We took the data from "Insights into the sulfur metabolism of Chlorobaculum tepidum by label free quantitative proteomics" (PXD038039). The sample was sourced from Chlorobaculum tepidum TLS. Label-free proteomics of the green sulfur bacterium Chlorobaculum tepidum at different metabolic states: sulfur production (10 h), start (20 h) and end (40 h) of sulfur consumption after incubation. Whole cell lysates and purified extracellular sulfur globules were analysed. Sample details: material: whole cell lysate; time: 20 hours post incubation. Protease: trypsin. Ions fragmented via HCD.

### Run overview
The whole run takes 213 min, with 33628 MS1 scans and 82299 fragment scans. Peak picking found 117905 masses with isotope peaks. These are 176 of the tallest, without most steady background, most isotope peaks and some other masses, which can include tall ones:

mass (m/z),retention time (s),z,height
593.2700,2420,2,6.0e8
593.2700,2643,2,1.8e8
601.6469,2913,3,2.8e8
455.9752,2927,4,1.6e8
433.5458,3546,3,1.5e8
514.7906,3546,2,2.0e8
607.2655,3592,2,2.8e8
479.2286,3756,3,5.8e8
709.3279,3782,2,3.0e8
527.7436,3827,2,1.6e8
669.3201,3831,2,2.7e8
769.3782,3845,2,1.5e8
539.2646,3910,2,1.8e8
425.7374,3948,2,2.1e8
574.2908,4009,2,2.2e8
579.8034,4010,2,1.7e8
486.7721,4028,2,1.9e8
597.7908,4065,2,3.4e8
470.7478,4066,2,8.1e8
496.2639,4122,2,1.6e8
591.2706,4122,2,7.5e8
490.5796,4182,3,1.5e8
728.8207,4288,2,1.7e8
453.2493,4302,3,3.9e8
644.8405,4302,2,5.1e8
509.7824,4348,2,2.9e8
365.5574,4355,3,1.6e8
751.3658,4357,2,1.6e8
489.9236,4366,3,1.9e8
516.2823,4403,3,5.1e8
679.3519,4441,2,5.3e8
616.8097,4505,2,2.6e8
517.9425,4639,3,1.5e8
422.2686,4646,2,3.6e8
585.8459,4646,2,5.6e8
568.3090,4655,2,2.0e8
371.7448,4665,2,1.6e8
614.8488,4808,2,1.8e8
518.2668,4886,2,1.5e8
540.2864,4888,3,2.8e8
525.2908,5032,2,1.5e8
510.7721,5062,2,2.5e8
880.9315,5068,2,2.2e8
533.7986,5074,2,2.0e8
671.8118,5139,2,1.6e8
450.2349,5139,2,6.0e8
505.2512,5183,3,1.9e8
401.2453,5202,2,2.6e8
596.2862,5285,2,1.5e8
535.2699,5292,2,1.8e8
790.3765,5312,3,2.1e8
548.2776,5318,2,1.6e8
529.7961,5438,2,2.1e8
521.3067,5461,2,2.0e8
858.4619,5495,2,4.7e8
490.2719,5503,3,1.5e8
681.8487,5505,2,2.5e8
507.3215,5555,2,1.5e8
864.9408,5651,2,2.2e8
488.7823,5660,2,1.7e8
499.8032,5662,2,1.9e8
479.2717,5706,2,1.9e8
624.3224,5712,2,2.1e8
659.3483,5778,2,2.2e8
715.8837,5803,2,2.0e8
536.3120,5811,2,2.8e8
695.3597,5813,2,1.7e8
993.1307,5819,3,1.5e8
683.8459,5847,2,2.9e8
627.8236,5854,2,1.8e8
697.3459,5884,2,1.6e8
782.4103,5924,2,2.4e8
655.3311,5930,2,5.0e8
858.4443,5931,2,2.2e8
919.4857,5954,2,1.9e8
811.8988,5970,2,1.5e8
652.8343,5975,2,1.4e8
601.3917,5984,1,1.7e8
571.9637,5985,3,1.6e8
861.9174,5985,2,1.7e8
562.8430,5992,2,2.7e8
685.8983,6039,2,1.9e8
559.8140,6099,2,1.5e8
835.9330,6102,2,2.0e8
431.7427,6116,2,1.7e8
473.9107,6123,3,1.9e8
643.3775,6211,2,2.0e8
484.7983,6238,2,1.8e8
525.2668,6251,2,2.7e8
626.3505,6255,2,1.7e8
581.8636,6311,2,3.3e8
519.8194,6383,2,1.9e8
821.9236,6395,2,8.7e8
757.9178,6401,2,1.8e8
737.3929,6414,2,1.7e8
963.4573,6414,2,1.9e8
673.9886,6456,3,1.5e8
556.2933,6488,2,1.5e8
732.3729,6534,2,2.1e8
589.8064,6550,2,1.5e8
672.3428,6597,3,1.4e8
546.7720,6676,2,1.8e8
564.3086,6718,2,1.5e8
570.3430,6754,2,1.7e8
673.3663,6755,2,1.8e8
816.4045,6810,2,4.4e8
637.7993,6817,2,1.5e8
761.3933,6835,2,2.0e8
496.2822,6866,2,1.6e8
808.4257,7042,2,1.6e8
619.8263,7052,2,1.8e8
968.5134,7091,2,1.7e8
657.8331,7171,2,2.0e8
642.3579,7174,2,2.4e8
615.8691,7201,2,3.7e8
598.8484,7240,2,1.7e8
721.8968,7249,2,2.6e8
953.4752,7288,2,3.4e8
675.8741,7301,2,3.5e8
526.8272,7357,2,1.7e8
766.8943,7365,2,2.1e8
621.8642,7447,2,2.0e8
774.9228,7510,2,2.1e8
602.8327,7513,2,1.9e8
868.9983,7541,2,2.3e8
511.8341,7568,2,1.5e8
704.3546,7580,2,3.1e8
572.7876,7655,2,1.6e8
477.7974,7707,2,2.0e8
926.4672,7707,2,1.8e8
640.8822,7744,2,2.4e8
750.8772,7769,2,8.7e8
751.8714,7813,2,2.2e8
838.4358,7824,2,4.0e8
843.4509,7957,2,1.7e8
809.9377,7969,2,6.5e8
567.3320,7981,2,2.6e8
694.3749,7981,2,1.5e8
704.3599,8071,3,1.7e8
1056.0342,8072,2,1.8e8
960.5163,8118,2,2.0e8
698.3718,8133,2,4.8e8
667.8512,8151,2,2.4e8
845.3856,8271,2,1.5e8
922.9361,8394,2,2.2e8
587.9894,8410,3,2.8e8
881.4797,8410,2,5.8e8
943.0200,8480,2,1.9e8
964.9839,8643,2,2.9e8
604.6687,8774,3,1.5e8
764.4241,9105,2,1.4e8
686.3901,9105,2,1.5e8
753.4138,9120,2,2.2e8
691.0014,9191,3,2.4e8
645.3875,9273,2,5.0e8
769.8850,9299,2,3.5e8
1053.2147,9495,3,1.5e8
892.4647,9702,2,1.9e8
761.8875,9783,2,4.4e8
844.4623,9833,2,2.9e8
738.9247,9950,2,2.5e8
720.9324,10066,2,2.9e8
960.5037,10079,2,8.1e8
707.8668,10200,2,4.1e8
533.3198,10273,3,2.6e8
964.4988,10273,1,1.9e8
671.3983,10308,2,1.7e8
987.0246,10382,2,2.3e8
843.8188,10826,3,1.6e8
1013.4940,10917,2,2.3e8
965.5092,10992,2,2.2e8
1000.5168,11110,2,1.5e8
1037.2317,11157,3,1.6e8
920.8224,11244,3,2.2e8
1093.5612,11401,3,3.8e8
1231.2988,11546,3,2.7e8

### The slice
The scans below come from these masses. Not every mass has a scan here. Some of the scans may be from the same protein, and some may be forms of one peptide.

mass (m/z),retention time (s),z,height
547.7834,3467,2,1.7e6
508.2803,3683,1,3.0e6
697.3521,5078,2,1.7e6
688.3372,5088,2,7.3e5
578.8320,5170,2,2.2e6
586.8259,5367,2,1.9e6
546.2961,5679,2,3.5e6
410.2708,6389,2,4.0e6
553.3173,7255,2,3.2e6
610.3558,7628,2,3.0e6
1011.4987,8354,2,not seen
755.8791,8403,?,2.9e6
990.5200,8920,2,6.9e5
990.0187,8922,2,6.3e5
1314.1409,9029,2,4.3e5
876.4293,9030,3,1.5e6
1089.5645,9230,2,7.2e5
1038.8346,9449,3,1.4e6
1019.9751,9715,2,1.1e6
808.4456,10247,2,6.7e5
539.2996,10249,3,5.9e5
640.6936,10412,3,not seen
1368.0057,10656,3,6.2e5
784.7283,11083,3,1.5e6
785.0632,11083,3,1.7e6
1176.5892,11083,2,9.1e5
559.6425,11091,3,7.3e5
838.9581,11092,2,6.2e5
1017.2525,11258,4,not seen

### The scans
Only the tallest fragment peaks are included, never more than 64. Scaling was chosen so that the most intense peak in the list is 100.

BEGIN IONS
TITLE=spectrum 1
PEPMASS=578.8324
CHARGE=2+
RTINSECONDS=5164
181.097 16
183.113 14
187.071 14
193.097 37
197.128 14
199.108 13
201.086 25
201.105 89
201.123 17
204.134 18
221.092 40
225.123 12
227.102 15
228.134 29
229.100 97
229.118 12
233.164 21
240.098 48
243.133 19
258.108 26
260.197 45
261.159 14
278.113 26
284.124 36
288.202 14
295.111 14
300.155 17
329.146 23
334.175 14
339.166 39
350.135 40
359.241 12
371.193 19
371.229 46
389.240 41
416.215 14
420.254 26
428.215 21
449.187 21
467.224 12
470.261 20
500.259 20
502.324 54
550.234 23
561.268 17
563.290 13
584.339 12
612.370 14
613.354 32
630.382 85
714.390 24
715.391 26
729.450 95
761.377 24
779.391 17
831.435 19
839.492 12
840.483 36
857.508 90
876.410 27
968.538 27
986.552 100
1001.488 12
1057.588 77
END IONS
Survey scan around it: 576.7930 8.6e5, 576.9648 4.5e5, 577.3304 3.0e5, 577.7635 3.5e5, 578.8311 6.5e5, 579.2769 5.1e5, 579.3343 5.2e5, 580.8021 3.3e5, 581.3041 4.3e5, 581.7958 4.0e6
Proposed peptides:
#1 VAEQVQIEIK 99%
From: tRNA uridine 5-carboxymethylaminomethyl modification enzyme MnmG (mnmG, Q8KA85)
Fragment matches: 260.20: y2, 389.24: y3, 502.32: y4, 630.38: y5, 729.45: y6, 857.51: y7, 986.55: y8, 1057.59: y9, 300.16: b3, 428.22: b4, 371.23: y3-H2O, 612.37: y5-H2O, 613.35: y5-NH3, 839.49: y7-H2O, 840.48: y7-NH3, 420.25: y7-H2O(2+), 968.54: y8-H2O, 201.09: internal-AE, 225.12: internal-IE-H2O, 228.13: internal-QV, 240.10: internal-EQ-H2O, 243.13: internal-IE, 258.11: internal-EQ, 329.15: internal-AEQ, 371.19: internal-QIE, 470.26: internal-VQIE

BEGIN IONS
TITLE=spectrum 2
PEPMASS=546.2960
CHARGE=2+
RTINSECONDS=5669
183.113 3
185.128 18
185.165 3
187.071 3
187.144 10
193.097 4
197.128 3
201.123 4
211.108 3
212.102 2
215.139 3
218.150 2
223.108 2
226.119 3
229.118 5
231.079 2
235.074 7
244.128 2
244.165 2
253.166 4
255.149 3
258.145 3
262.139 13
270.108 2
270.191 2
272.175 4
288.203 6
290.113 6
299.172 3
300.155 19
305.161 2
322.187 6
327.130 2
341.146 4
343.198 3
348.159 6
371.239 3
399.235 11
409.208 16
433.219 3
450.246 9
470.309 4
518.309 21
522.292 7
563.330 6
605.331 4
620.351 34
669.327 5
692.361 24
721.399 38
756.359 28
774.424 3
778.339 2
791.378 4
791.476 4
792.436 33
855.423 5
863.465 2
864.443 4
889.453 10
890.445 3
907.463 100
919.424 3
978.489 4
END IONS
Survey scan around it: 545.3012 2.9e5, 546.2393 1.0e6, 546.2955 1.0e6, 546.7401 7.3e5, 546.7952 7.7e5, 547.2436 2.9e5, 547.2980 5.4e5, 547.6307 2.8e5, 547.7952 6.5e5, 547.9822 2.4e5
Proposed peptides:
#1 AIDATGIQFR 99%
From: tRNA uridine 5-carboxymethylaminomethyl modification enzyme MnmG (mnmG, Q8KA85)
Fragment matches: 322.19: y2, 450.25: y3, 563.33: y4, 620.35: y5, 721.40: y6, 792.44: y7, 907.46: y8, 185.13: b2, 300.16: b3, 305.16: y2-NH3, 433.22: y3-NH3, 774.42: y7-H2O, 889.45: y8-H2O, 890.45: y8-NH3, 187.07: internal-DA, 201.12: internal-ID-CO, 229.12: internal-ID, 299.17: internal-GIQ, 343.20: internal-ATGI
Probable second peptide in the scan: DGYSM(+15.99)IFDK (2+, m/z 546.24): 262.14: y2, 409.21: y3, 522.29: y4, 669.33: y5, 756.36: y6, 919.42: y7

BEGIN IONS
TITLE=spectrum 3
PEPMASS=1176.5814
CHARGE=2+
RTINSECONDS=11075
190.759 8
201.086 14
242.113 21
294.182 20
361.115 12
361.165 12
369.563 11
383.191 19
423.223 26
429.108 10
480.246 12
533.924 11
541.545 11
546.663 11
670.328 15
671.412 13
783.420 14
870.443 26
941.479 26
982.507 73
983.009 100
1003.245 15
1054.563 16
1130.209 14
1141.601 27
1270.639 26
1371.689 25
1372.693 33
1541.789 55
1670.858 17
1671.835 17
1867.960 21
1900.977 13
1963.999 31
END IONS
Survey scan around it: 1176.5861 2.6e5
Proposed peptides:
#1 STAEPPVEGLTESLASLGFSFGR 90%
From: tRNA uridine 5-carboxymethylaminomethyl modification enzyme MnmG (mnmG, Q8KA85)
Fragment matches: 670.33: y6, 783.42: y7, 870.44: y8, 941.48: y9, 1054.56: y10, 1141.60: y11, 1270.64: y12, 1371.69: y13, 1541.79: y15, 1964.00: y19, 982.51: y19(2+), 242.11: b3-H2O, 201.09: internal-AE, 294.18: internal-PPV, 383.19: internal-PVEG, 423.22: internal-EPPV, 480.25: internal-PPVEG, 983.01: y19(2+) M+1, 1372.69: y13 M+1

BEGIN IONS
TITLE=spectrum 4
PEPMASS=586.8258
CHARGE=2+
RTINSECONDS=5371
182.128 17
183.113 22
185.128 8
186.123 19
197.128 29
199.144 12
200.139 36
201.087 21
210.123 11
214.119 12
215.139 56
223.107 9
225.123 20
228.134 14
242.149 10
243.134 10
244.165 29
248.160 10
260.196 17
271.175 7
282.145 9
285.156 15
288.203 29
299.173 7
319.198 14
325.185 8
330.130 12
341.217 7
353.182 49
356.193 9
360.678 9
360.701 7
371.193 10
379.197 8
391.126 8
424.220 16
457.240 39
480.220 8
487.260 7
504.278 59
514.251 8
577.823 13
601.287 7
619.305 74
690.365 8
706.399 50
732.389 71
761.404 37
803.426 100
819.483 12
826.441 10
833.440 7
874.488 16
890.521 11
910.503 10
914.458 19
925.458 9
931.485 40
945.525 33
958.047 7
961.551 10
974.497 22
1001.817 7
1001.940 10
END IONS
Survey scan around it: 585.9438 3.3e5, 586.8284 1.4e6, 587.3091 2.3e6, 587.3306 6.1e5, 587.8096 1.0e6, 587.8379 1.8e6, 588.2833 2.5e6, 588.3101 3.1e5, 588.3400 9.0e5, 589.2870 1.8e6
Proposed peptides:
#1 QVALAEEIATK 90%
From: FusA/NodT family protein (CT0376, Q8KFF1)
Fragment matches: 248.16: y2, 319.20: y3, 690.37: y6, 761.40: y7, 874.49: y8, 945.53: y9, 228.13: b2, 299.17: b3, 210.12: b2-H2O, 282.15: b3-NH3, 200.14: a2, 271.18: a3, 577.82: prec-H2O(2+)
Probable second peptide in the scan: ELQALDSEIR (2+, m/z 587.31): 243.13: b2, 288.20: y2, 371.19: b3, 504.28: y4, 619.31: y5, 732.39: y6, 803.43: y7, 931.49: y8

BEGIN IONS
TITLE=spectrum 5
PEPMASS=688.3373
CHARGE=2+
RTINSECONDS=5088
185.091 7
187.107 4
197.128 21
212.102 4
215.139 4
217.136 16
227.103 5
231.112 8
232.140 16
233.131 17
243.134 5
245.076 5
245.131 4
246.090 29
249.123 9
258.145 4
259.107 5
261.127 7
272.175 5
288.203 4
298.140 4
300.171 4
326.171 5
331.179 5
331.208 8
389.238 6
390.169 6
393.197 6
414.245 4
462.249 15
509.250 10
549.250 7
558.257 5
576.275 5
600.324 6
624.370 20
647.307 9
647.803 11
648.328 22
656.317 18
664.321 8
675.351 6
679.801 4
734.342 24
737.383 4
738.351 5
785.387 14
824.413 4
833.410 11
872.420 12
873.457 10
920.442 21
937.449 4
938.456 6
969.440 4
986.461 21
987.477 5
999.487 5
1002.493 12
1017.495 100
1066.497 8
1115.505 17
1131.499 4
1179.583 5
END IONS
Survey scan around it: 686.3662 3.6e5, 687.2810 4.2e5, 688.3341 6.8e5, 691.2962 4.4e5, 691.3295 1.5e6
Proposed peptides:
#1 GGMLPSVSASAGGER 99%
From: FusA/NodT family protein (CT0376, Q8KFF1)
Fragment matches: 576.28: y6, 647.31: y7, 734.34: y8, 833.41: y9, 920.44: y10, 1017.50: y11, 509.25: y11(2+), 246.09: b3, 558.26: y6-H2O, 999.49: y11-H2O, 258.15: internal-VSA
Probable second peptide in the scan: M(+15.99)LENSHWMVGR (2+, m/z 688.32): 232.14: y2, 261.13: b2, 331.21: y3, 390.17: b3, 462.25: y4, 648.33: y5, 785.39: y6, 872.42: y7, 986.46: y8, 1115.51: y9

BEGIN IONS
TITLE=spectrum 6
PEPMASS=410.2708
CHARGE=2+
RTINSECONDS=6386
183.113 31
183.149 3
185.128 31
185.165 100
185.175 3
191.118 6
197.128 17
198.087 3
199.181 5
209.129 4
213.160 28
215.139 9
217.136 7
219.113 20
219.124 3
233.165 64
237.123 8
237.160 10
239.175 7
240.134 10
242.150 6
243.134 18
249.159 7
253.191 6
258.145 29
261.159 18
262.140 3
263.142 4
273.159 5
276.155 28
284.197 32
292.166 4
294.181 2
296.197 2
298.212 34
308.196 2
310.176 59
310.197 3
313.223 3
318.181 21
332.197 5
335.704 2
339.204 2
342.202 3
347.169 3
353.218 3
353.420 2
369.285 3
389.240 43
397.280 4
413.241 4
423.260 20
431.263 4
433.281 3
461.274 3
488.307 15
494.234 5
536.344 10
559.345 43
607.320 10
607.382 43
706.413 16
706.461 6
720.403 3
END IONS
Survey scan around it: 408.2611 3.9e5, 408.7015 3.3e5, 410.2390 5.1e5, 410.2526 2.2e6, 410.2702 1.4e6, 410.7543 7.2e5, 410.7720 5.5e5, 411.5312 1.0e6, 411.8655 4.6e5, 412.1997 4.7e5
Proposed peptides:
#1 LVALLYK 99%
From: FusA/NodT family protein (CT0376, Q8KFF1)
Fragment matches: 310.18: y2, 423.26: y3, 536.34: y4, 607.38: y5, 213.16: b2, 284.20: b3, 397.28: b4, 292.17: y2-H2O, 185.17: a2, 369.29: a4, 298.21: internal-ALL, 461.27: internal-ALLY
Probable second peptide in the scan: LFAVLEK (2+, m/z 410.25): 261.16: b2, 276.16: y2, 332.20: b3, 389.24: y3, 431.26: b4, 488.31: y4, 559.35: y5, 706.41: y6

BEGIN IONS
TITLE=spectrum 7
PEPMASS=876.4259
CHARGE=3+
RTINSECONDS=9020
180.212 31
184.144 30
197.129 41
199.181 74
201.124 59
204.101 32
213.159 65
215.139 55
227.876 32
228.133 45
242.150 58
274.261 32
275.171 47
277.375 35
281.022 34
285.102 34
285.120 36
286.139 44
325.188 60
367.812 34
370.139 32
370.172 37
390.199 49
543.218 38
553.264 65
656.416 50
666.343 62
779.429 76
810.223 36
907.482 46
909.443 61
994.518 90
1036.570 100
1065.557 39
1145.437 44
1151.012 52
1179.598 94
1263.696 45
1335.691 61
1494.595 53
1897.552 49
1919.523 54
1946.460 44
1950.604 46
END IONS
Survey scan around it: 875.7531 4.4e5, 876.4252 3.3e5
Proposed peptides:
#1 SGSSAAAPVGAWSYGVNASQLLYDGAK 90%
From: FusA/NodT family protein (CT0376, Q8KFF1)
Fragment matches: 275.17: y3, 390.20: y4, 553.26: y5, 666.34: y6, 779.43: y7, 907.48: y8, 994.52: y9, 1065.56: y10, 1179.60: y11, 1335.69: y13, 201.12: y2-NH3, 228.13: internal-VGA, 325.19: internal-APVG

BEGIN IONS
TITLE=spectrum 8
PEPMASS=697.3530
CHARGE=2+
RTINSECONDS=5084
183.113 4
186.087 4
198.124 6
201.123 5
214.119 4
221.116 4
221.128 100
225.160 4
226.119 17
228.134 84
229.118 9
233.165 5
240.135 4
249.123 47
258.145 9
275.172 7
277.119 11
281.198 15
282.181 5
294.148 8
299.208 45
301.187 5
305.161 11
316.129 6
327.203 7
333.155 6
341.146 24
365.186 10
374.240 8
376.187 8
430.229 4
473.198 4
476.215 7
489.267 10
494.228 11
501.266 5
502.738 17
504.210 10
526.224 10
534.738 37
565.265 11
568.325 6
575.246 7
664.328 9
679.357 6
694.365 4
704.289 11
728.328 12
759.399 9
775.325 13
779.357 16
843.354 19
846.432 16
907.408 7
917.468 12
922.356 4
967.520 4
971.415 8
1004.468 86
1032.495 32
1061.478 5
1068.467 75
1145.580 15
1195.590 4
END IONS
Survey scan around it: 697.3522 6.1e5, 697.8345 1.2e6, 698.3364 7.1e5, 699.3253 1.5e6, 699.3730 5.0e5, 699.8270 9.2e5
Proposed peptides:
#1 TFIDASGNVDVQK 99%
From: FusA/NodT family protein (CT0376, Q8KFF1)
Fragment matches: 275.17: y2, 374.24: y3, 489.27: y4, 759.40: y7, 846.43: y8, 917.47: y9, 1032.50: y10, 1145.58: y11, 249.12: b2, 258.15: y2-NH3, 221.13: a2, 376.19: internal-FID
Probable second peptide in the scan: GLGVPQDYAEAM(+15.99)K (2+, m/z 697.83): 228.13: b3, 294.15: y2, 327.20: b4, 365.19: y3, 494.23: y4, 565.27: y5, 728.33: y6, 843.35: y7, 971.42: y8, 1068.47: y9

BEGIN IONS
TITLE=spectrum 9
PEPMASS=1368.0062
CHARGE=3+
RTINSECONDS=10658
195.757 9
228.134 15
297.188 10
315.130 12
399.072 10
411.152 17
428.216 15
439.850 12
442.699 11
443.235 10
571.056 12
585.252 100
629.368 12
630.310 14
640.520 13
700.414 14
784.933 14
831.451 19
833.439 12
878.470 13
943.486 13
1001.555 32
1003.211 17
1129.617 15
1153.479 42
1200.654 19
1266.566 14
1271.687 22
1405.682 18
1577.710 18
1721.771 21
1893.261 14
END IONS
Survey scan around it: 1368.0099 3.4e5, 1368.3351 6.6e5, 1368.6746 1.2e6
Proposed peptides:
#1 STMETRPVENLFFAGQINGTSGYEEAAAQGLMAGINAVR isolated at M+1 50%
#2 STMETRPVENLFFAGQIN(+0.98)GTSGYEEAAAQGLMAGINAVR 10%
Either deamidation, or the instrument picked a heavier isotope.
From: tRNA uridine 5-carboxymethylaminomethyl modification enzyme MnmG (mnmG, Q8KA85), if the peptide is right
Fragment matches (first sequence): 629.37: y6, 700.41: y7, 831.45: y8, 1001.56: y10, 1129.62: y11, 1200.65: y12, 1271.69: y13, 1405.68: b12

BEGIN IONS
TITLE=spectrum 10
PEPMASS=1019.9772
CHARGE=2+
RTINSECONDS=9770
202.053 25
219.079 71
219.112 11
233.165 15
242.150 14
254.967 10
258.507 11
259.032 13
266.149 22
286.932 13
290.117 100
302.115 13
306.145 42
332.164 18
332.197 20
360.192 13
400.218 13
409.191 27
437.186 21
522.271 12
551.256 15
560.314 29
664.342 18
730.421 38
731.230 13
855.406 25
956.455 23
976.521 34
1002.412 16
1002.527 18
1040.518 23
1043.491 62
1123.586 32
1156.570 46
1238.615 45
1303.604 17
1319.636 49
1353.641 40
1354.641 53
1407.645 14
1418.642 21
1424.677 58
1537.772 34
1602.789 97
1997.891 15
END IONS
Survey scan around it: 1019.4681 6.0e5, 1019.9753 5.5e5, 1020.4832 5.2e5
Proposed peptides:
#1 SAFMPSVYLSTGFGNSAFR 90%
From: FusA/NodT family protein (CT0376, Q8KFF1)
Fragment matches: 855.41: y8, 956.46: y9, 1043.49: y10, 1156.57: y11, 1319.64: y12, 1602.79: y15, 306.15: b3, 437.19: b4, 409.19: a4

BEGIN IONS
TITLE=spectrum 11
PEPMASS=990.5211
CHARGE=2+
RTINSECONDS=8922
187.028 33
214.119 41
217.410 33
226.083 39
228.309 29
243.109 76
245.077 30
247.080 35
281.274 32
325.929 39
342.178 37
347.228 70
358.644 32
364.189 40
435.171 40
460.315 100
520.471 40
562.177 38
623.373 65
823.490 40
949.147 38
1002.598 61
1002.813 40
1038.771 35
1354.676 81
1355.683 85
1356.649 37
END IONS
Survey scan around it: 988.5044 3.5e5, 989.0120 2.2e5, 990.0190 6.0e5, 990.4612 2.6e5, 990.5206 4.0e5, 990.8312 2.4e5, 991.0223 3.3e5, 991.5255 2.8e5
Proposed peptides:
#1 AVVNQLSADEESLYLSLK isolated at M+1 90%
From: FusA/NodT family protein (CT0376, Q8KFF1)
Fragment matches: 347.23: y3, 460.32: y4, 623.37: y5, 823.49: y7, 1354.68: y12, 1356.65: b13, 342.18: internal-VNQ, 364.19: internal-SLY, 1355.68: y12 M+1

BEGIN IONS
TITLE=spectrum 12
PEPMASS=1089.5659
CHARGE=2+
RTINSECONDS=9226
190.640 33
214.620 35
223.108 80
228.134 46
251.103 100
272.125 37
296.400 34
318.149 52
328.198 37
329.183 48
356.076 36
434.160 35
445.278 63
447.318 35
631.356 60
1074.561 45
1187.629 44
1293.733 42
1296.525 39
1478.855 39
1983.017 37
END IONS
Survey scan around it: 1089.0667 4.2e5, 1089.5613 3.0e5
Proposed peptides:
#1 SYLNAQSNLLTAEAAWVQAK 90%
From: FusA/NodT family protein (CT0376, Q8KFF1)
Fragment matches: 445.28: y4, 631.36: y5, 1074.56: y10, 1187.63: y11, 251.10: b2, 328.20: y3-H2O, 329.18: y3-NH3, 223.11: a2, 228.13: internal-LN, 272.13: internal-AEA

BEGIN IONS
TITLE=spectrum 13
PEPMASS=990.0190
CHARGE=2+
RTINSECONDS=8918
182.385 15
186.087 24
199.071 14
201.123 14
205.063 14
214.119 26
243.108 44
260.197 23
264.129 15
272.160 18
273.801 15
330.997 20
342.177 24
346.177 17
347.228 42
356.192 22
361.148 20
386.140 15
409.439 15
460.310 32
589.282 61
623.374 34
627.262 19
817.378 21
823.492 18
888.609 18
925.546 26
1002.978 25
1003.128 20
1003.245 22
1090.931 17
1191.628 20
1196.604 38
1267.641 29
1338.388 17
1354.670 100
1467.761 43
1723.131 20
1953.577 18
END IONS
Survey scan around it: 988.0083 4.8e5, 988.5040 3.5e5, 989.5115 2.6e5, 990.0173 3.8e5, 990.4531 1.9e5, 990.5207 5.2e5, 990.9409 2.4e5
Proposed peptides:
#1 AVVNQLSADEESLYLSLK 99%
From: FusA/NodT family protein (CT0376, Q8KFF1)
Fragment matches: 260.20: y2, 347.23: y3, 460.31: y4, 623.37: y5, 823.49: y7, 1196.60: y10, 1267.64: y11, 1354.67: y12, 1467.76: y13, 272.16: internal-LSA, 342.18: internal-VNQ, 356.19: internal-NQL

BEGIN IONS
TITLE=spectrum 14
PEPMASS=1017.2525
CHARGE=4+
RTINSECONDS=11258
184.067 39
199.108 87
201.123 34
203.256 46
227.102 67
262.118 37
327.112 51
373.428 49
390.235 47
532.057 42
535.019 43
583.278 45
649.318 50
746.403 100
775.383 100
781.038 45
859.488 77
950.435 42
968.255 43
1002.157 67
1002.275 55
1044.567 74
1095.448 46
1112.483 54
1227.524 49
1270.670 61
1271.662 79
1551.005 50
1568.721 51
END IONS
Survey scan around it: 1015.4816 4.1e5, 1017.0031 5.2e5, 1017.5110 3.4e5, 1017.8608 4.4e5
Proposed peptides: not identified

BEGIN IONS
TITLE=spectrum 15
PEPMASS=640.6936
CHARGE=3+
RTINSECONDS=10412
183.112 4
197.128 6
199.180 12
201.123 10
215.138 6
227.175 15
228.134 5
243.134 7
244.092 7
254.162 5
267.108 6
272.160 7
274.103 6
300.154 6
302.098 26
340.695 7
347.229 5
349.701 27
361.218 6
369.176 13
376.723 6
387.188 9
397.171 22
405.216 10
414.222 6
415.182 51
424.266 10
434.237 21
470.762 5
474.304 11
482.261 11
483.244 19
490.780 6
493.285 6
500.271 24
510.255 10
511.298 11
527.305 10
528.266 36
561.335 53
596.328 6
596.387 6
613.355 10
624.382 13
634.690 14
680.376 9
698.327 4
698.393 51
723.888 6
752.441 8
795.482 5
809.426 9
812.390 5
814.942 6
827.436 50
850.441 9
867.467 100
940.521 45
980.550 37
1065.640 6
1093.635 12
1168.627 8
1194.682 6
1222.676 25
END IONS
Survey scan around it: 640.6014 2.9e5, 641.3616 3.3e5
Proposed peptides:
#1 RPGISLQDILEHSLSVR 99%
From: tRNA uridine 5-carboxymethylaminomethyl modification enzyme MnmG (mnmG, Q8KA85)
Fragment matches: 361.22: y3, 474.30: y4, 561.34: y5, 698.39: y6, 349.70: y6(2+), 827.44: y7, 414.22: y7(2+), 940.52: y8, 470.76: y8(2+), 527.31: y9(2+), 1168.63: y10, 254.16: b2, 424.27: b4, 511.30: b5, 624.38: b6, 752.44: b7, 376.72: b7(2+), 867.47: b8, 434.24: b8(2+), 980.55: b9, 490.78: b9(2+), 1093.64: b10, 1222.68: b11, 680.38: b12(2+), 723.89: b13(2+), 340.70: y6-H2O(2+), 809.43: y7-H2O, 405.22: y7-H2O(2+), 493.29: b5-H2O, 850.44: b8-NH3, 482.26: b9-NH3(2+), 814.94: b15-H2O(2+), 596.39: a6, 1065.64: a10, 1194.68: a11, 634.69: prec-H2O(3+), 183.11: internal-IS-H2O, 199.18: internal-IL-CO, 201.12: internal-IS, 215.14: internal-LE-CO, 227.18: internal-IL, 243.13: internal-LE, 244.09: internal-QD, 267.11: internal-EH

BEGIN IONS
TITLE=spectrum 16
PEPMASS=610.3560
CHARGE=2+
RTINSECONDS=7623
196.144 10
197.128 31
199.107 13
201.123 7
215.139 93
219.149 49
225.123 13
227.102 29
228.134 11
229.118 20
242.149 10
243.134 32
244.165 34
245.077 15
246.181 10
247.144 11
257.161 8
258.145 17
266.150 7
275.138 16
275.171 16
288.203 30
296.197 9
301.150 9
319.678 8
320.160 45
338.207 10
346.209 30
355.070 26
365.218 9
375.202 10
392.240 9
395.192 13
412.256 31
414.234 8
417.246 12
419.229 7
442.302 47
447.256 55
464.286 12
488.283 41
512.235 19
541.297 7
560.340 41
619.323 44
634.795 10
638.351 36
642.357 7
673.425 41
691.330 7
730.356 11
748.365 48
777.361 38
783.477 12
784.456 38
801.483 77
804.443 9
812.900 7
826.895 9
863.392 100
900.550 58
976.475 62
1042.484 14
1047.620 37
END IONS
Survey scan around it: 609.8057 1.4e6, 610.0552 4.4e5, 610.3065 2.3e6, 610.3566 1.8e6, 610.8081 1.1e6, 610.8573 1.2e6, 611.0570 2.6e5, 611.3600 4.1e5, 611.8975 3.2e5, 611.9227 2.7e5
Proposed peptides:
#1 TAFVQLLTAQK 99%
From: FusA/NodT family protein (CT0376, Q8KFF1)
Fragment matches: 275.17: y2, 346.21: y3, 447.26: y4, 560.34: y5, 673.43: y6, 801.48: y7, 900.55: y8, 1047.62: y9, 320.16: b3, 419.23: b4, 257.16: y2-H2O, 258.15: y2-NH3, 783.48: y7-H2O, 784.46: y7-NH3, 392.24: y7-H2O(2+), 642.36: b6-H2O, 301.15: internal-TAQ, 375.20: internal-FVQ, 414.23: internal-LTAQ
Probable second peptide in the scan: ELLDEMAELR (2+, m/z 609.80): 243.13: b2, 288.20: y2, 417.25: y3, 488.28: y4, 619.32: y5, 748.37: y6, 863.39: y7, 976.48: y8

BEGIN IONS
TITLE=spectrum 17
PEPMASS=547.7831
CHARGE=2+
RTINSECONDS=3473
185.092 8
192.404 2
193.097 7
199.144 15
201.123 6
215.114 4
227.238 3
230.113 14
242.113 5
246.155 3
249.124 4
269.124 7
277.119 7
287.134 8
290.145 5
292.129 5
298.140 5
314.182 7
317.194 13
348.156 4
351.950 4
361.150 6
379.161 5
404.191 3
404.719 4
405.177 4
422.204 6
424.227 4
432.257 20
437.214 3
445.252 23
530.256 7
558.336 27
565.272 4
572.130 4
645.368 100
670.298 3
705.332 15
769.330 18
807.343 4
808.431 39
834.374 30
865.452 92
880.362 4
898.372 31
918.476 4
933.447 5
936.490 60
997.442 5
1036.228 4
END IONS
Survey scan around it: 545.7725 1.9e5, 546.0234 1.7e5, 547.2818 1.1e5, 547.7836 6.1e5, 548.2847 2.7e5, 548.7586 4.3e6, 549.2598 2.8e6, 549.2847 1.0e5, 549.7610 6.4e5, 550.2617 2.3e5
Proposed peptides:
#1 SAAGYSLQAAR 99%
From: FusA/NodT family protein (CT0376, Q8KFF1)
Fragment matches: 246.16: y2, 317.19: y3, 445.25: y4, 558.34: y5, 645.37: y6, 808.43: y7, 404.72: y7(2+), 865.45: y8, 936.49: y9, 230.11: b3, 287.13: b4, 314.18: y6-H2O(2+), 424.23: y8-H2O(2+), 918.48: y9-H2O, 269.12: b4-H2O, 201.12: internal-SL, 292.13: internal-AGY, 379.16: internal-AGYS
Probable second peptide in the scan: VVEGM(+15.99)QFDR (2+, m/z 548.76): 199.14: b2, 290.15: y2, 437.21: y3, 565.27: y4, 769.33: y6, 898.37: y7, 997.44: y8

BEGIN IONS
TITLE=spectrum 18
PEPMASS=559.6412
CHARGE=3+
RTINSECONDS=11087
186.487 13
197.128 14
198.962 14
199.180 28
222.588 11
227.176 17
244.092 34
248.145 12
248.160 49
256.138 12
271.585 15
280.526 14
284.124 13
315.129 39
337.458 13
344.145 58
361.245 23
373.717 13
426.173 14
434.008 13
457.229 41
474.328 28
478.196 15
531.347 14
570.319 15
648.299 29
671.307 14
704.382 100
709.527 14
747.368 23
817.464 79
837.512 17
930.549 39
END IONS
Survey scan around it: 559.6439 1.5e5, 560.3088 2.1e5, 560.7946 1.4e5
Proposed peptides:
#1 DQAYIGVLIDDLITK 99%
From: tRNA uridine 5-carboxymethylaminomethyl modification enzyme MnmG (mnmG, Q8KA85)
Fragment matches: 248.16: y2, 361.25: y3, 474.33: y4, 704.38: y6, 817.46: y7, 930.55: y8, 244.09: b2, 315.13: b3, 478.20: b4, 648.30: b6, 747.37: b7, 199.18: internal-LI-CO, 227.18: internal-LI, 344.15: internal-IDD, 457.23: internal-LIDD

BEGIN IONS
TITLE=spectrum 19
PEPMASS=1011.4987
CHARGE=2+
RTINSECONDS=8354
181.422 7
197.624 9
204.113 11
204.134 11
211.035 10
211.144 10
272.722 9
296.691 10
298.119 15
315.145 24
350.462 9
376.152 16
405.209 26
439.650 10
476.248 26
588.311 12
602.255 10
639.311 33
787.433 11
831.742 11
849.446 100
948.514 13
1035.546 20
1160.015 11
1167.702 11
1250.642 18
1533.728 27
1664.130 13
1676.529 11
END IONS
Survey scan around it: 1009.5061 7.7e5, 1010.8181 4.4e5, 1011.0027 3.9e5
Proposed peptides:
#1 TDWQAGIDVSVPIYAGGSGK isolated at M+1 90%
From: FusA/NodT family protein (CT0376, Q8KFF1)
Fragment matches: 204.13: y2, 405.21: y5, 476.25: y6, 639.31: y7, 849.45: y9, 948.51: y10, 1035.55: y11, 602.26: b5, 211.14: internal-PI, 315.15: internal-WQ

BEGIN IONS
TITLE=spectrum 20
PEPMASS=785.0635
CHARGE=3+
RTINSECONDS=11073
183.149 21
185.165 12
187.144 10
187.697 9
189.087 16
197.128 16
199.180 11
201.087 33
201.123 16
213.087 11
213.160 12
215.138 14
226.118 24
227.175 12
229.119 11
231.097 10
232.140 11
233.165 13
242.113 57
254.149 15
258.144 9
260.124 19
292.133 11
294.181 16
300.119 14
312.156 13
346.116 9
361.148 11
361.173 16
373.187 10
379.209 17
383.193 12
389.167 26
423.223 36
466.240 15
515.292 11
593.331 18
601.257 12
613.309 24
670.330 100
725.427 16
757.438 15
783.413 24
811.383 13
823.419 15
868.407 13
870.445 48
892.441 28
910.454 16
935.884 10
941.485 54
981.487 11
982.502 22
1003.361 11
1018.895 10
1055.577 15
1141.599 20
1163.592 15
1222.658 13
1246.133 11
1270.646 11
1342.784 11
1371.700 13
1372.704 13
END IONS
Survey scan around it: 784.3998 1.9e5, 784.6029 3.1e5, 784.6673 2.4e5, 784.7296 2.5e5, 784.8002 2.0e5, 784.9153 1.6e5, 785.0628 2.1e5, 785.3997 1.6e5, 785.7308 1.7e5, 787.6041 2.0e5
Proposed peptides:
#1 STAEPPVEGLTESLASLGFSFGR isolated at M+1 99%
From: tRNA uridine 5-carboxymethylaminomethyl modification enzyme MnmG (mnmG, Q8KA85)
Fragment matches: 232.14: y2, 379.21: y3, 466.24: y4, 613.31: y5, 670.33: y6, 783.41: y7, 870.45: y8, 941.49: y9, 1141.60: y11, 1270.65: y12, 1371.70: y13, 982.50: y19(2+), 189.09: b2, 260.12: b3, 389.17: b4, 811.38: b8, 868.41: b9, 981.49: b10, 242.11: b3-H2O, 361.17: a4, 187.14: internal-LT-CO, 197.13: internal-PV, 201.09: internal-AE, 201.12: internal-SL, 213.09: internal-TE-H2O, 215.14: internal-LT, 229.12: internal-VE, 231.10: internal-TE, 258.14: internal-SLG, 294.18: internal-PPV, 383.19: internal-PVEG, 423.22: internal-EPPV, 593.33: internal-PPVEGL, 1372.70: y13 M+1

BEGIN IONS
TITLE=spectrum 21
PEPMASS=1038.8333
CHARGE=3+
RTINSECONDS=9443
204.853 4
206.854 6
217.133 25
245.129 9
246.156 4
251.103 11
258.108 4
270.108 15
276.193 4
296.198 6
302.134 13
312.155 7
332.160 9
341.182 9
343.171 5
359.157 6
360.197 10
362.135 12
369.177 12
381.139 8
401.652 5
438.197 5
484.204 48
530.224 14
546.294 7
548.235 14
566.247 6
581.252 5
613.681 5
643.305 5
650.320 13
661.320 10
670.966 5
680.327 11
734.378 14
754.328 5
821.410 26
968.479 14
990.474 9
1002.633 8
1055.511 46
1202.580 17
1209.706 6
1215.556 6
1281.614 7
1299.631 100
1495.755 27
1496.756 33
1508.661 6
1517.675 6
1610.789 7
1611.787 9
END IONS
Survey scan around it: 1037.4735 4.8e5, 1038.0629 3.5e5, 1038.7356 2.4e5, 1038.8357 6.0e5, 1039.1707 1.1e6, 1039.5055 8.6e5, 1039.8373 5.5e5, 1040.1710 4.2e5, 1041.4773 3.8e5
Proposed peptides:
#1 SVDYTIVTEQPGDVDPVPFSFSSTSVANR 90%
From: tRNA uridine 5-carboxymethylaminomethyl modification enzyme MnmG (mnmG, Q8KA85)
Fragment matches: 360.20: y3, 546.29: y5, 734.38: y7, 821.41: y8, 968.48: y9, 1055.51: y10, 1202.58: y11, 1299.63: y12, 650.32: y12(2+), 1495.76: y14, 1610.79: y15, 302.13: b3, 566.25: b5, 343.17: y3-NH3, 1281.61: y12-H2O, 548.24: b5-H2O, 661.32: b6-H2O, 990.47: b9-H2O, 217.13: internal-PF-CO, 245.13: internal-PF, 258.11: internal-EQ, 270.11: internal-PGD, 312.16: internal-VDP, 332.16: internal-PFS, 359.16: internal-TEQ, 369.18: internal-PGDV, 484.20: internal-PGDVD, 581.25: internal-PGDVDP, 1496.76: y14 M+1, 1611.79: y15 M+1

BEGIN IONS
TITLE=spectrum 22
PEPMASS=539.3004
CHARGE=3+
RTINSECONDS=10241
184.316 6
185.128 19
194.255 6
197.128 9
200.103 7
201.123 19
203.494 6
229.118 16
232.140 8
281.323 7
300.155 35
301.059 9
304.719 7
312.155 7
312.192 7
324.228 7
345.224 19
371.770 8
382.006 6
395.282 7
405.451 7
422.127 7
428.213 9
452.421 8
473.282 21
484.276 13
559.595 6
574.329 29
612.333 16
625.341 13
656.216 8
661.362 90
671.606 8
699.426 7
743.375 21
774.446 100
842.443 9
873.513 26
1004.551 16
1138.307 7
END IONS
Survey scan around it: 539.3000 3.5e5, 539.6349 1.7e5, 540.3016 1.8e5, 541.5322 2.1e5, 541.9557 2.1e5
Proposed peptides:
#1 ALDLAQMVLSTQLGR 99%
From: FusA/NodT family protein (CT0376, Q8KFF1)
Fragment matches: 232.14: y2, 345.22: y3, 473.28: y4, 574.33: y5, 661.36: y6, 774.45: y7, 873.51: y8, 1004.55: y9, 185.13: b2, 300.16: b3, 484.28: b5, 612.33: b6, 743.38: b7, 842.44: b8, 200.10: internal-AQ, 201.12: internal-LS, 229.12: internal-LD, 428.21: internal-DLAQ

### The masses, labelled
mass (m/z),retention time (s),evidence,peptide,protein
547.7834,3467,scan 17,SAAGYSLQAAR,FusA/NodT family protein (Q8KFF1)
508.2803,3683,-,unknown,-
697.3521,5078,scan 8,TFIDASGNVDVQK,FusA/NodT family protein (Q8KFF1)
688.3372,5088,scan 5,GGMLPSVSASAGGER,FusA/NodT family protein (Q8KFF1)
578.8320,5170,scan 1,VAEQVQIEIK,mnmG
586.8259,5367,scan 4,QVALAEEIATK,FusA/NodT family protein (Q8KFF1)
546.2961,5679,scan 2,AIDATGIQFR,mnmG
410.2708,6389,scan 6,LVALLYK,FusA/NodT family protein (Q8KFF1)
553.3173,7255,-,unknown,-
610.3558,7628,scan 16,TAFVQLLTAQK,FusA/NodT family protein (Q8KFF1)
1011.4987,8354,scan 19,TDWQAGIDVSVPIYAGGSGK isolated at M+1,FusA/NodT family protein (Q8KFF1)
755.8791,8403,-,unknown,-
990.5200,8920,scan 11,AVVNQLSADEESLYLSLK isolated at M+1,FusA/NodT family protein (Q8KFF1)
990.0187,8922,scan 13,AVVNQLSADEESLYLSLK,FusA/NodT family protein (Q8KFF1)
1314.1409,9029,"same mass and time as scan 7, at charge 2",SGSSAAAPVGAWSYGVNASQLLYDGAK,FusA/NodT family protein (Q8KFF1)
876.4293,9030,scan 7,SGSSAAAPVGAWSYGVNASQLLYDGAK,FusA/NodT family protein (Q8KFF1)
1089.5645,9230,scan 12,SYLNAQSNLLTAEAAWVQAK,FusA/NodT family protein (Q8KFF1)
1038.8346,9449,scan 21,SVDYTIVTEQPGDVDPVPFSFSSTSVANR,mnmG
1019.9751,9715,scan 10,SAFMPSVYLSTGFGNSAFR,FusA/NodT family protein (Q8KFF1)
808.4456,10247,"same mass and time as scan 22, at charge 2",ALDLAQMVLSTQLGR,FusA/NodT family protein (Q8KFF1)
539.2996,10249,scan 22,ALDLAQMVLSTQLGR,FusA/NodT family protein (Q8KFF1)
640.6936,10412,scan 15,RPGISLQDILEHSLSVR,mnmG
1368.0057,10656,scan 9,STMETRPVENLFFAGQINGTSGYEEAAAQGLMAGINAVR isolated at M+1 (only a guess),"mnmG, if the peptide is right"
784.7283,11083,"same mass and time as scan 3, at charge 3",STAEPPVEGLTESLASLGFSFGR,mnmG
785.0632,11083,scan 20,STAEPPVEGLTESLASLGFSFGR isolated at M+1,mnmG
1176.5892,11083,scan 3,STAEPPVEGLTESLASLGFSFGR,mnmG
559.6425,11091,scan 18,DQAYIGVLIDDLITK,mnmG
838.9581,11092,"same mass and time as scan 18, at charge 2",DQAYIGVLIDDLITK,mnmG
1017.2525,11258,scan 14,unknown,-

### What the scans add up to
- Scans 1, 2, 3, 15, 18, 20 and 21: 6 peptides of tRNA uridine 5-carboxymethylaminomethyl modification enzyme MnmG (mnmG, Q8KA85). These scans cover residues 68-77, 170-192, 205-233, 402-416, 510-526 and 538-547 of its 621 residues. Scan 9 may belong here too.
- Scans 4, 5, 6, 7, 8, 10, 11, 12, 13, 16, 17, 19 and 22: 12 peptides of FusA/NodT family protein (CT0376, Q8KFF1). These scans cover residues 77-118, 150-171, 178-184, 213-227, 269-298, 305-324, 332-349, 358-370 and 410-429 of its 436 residues.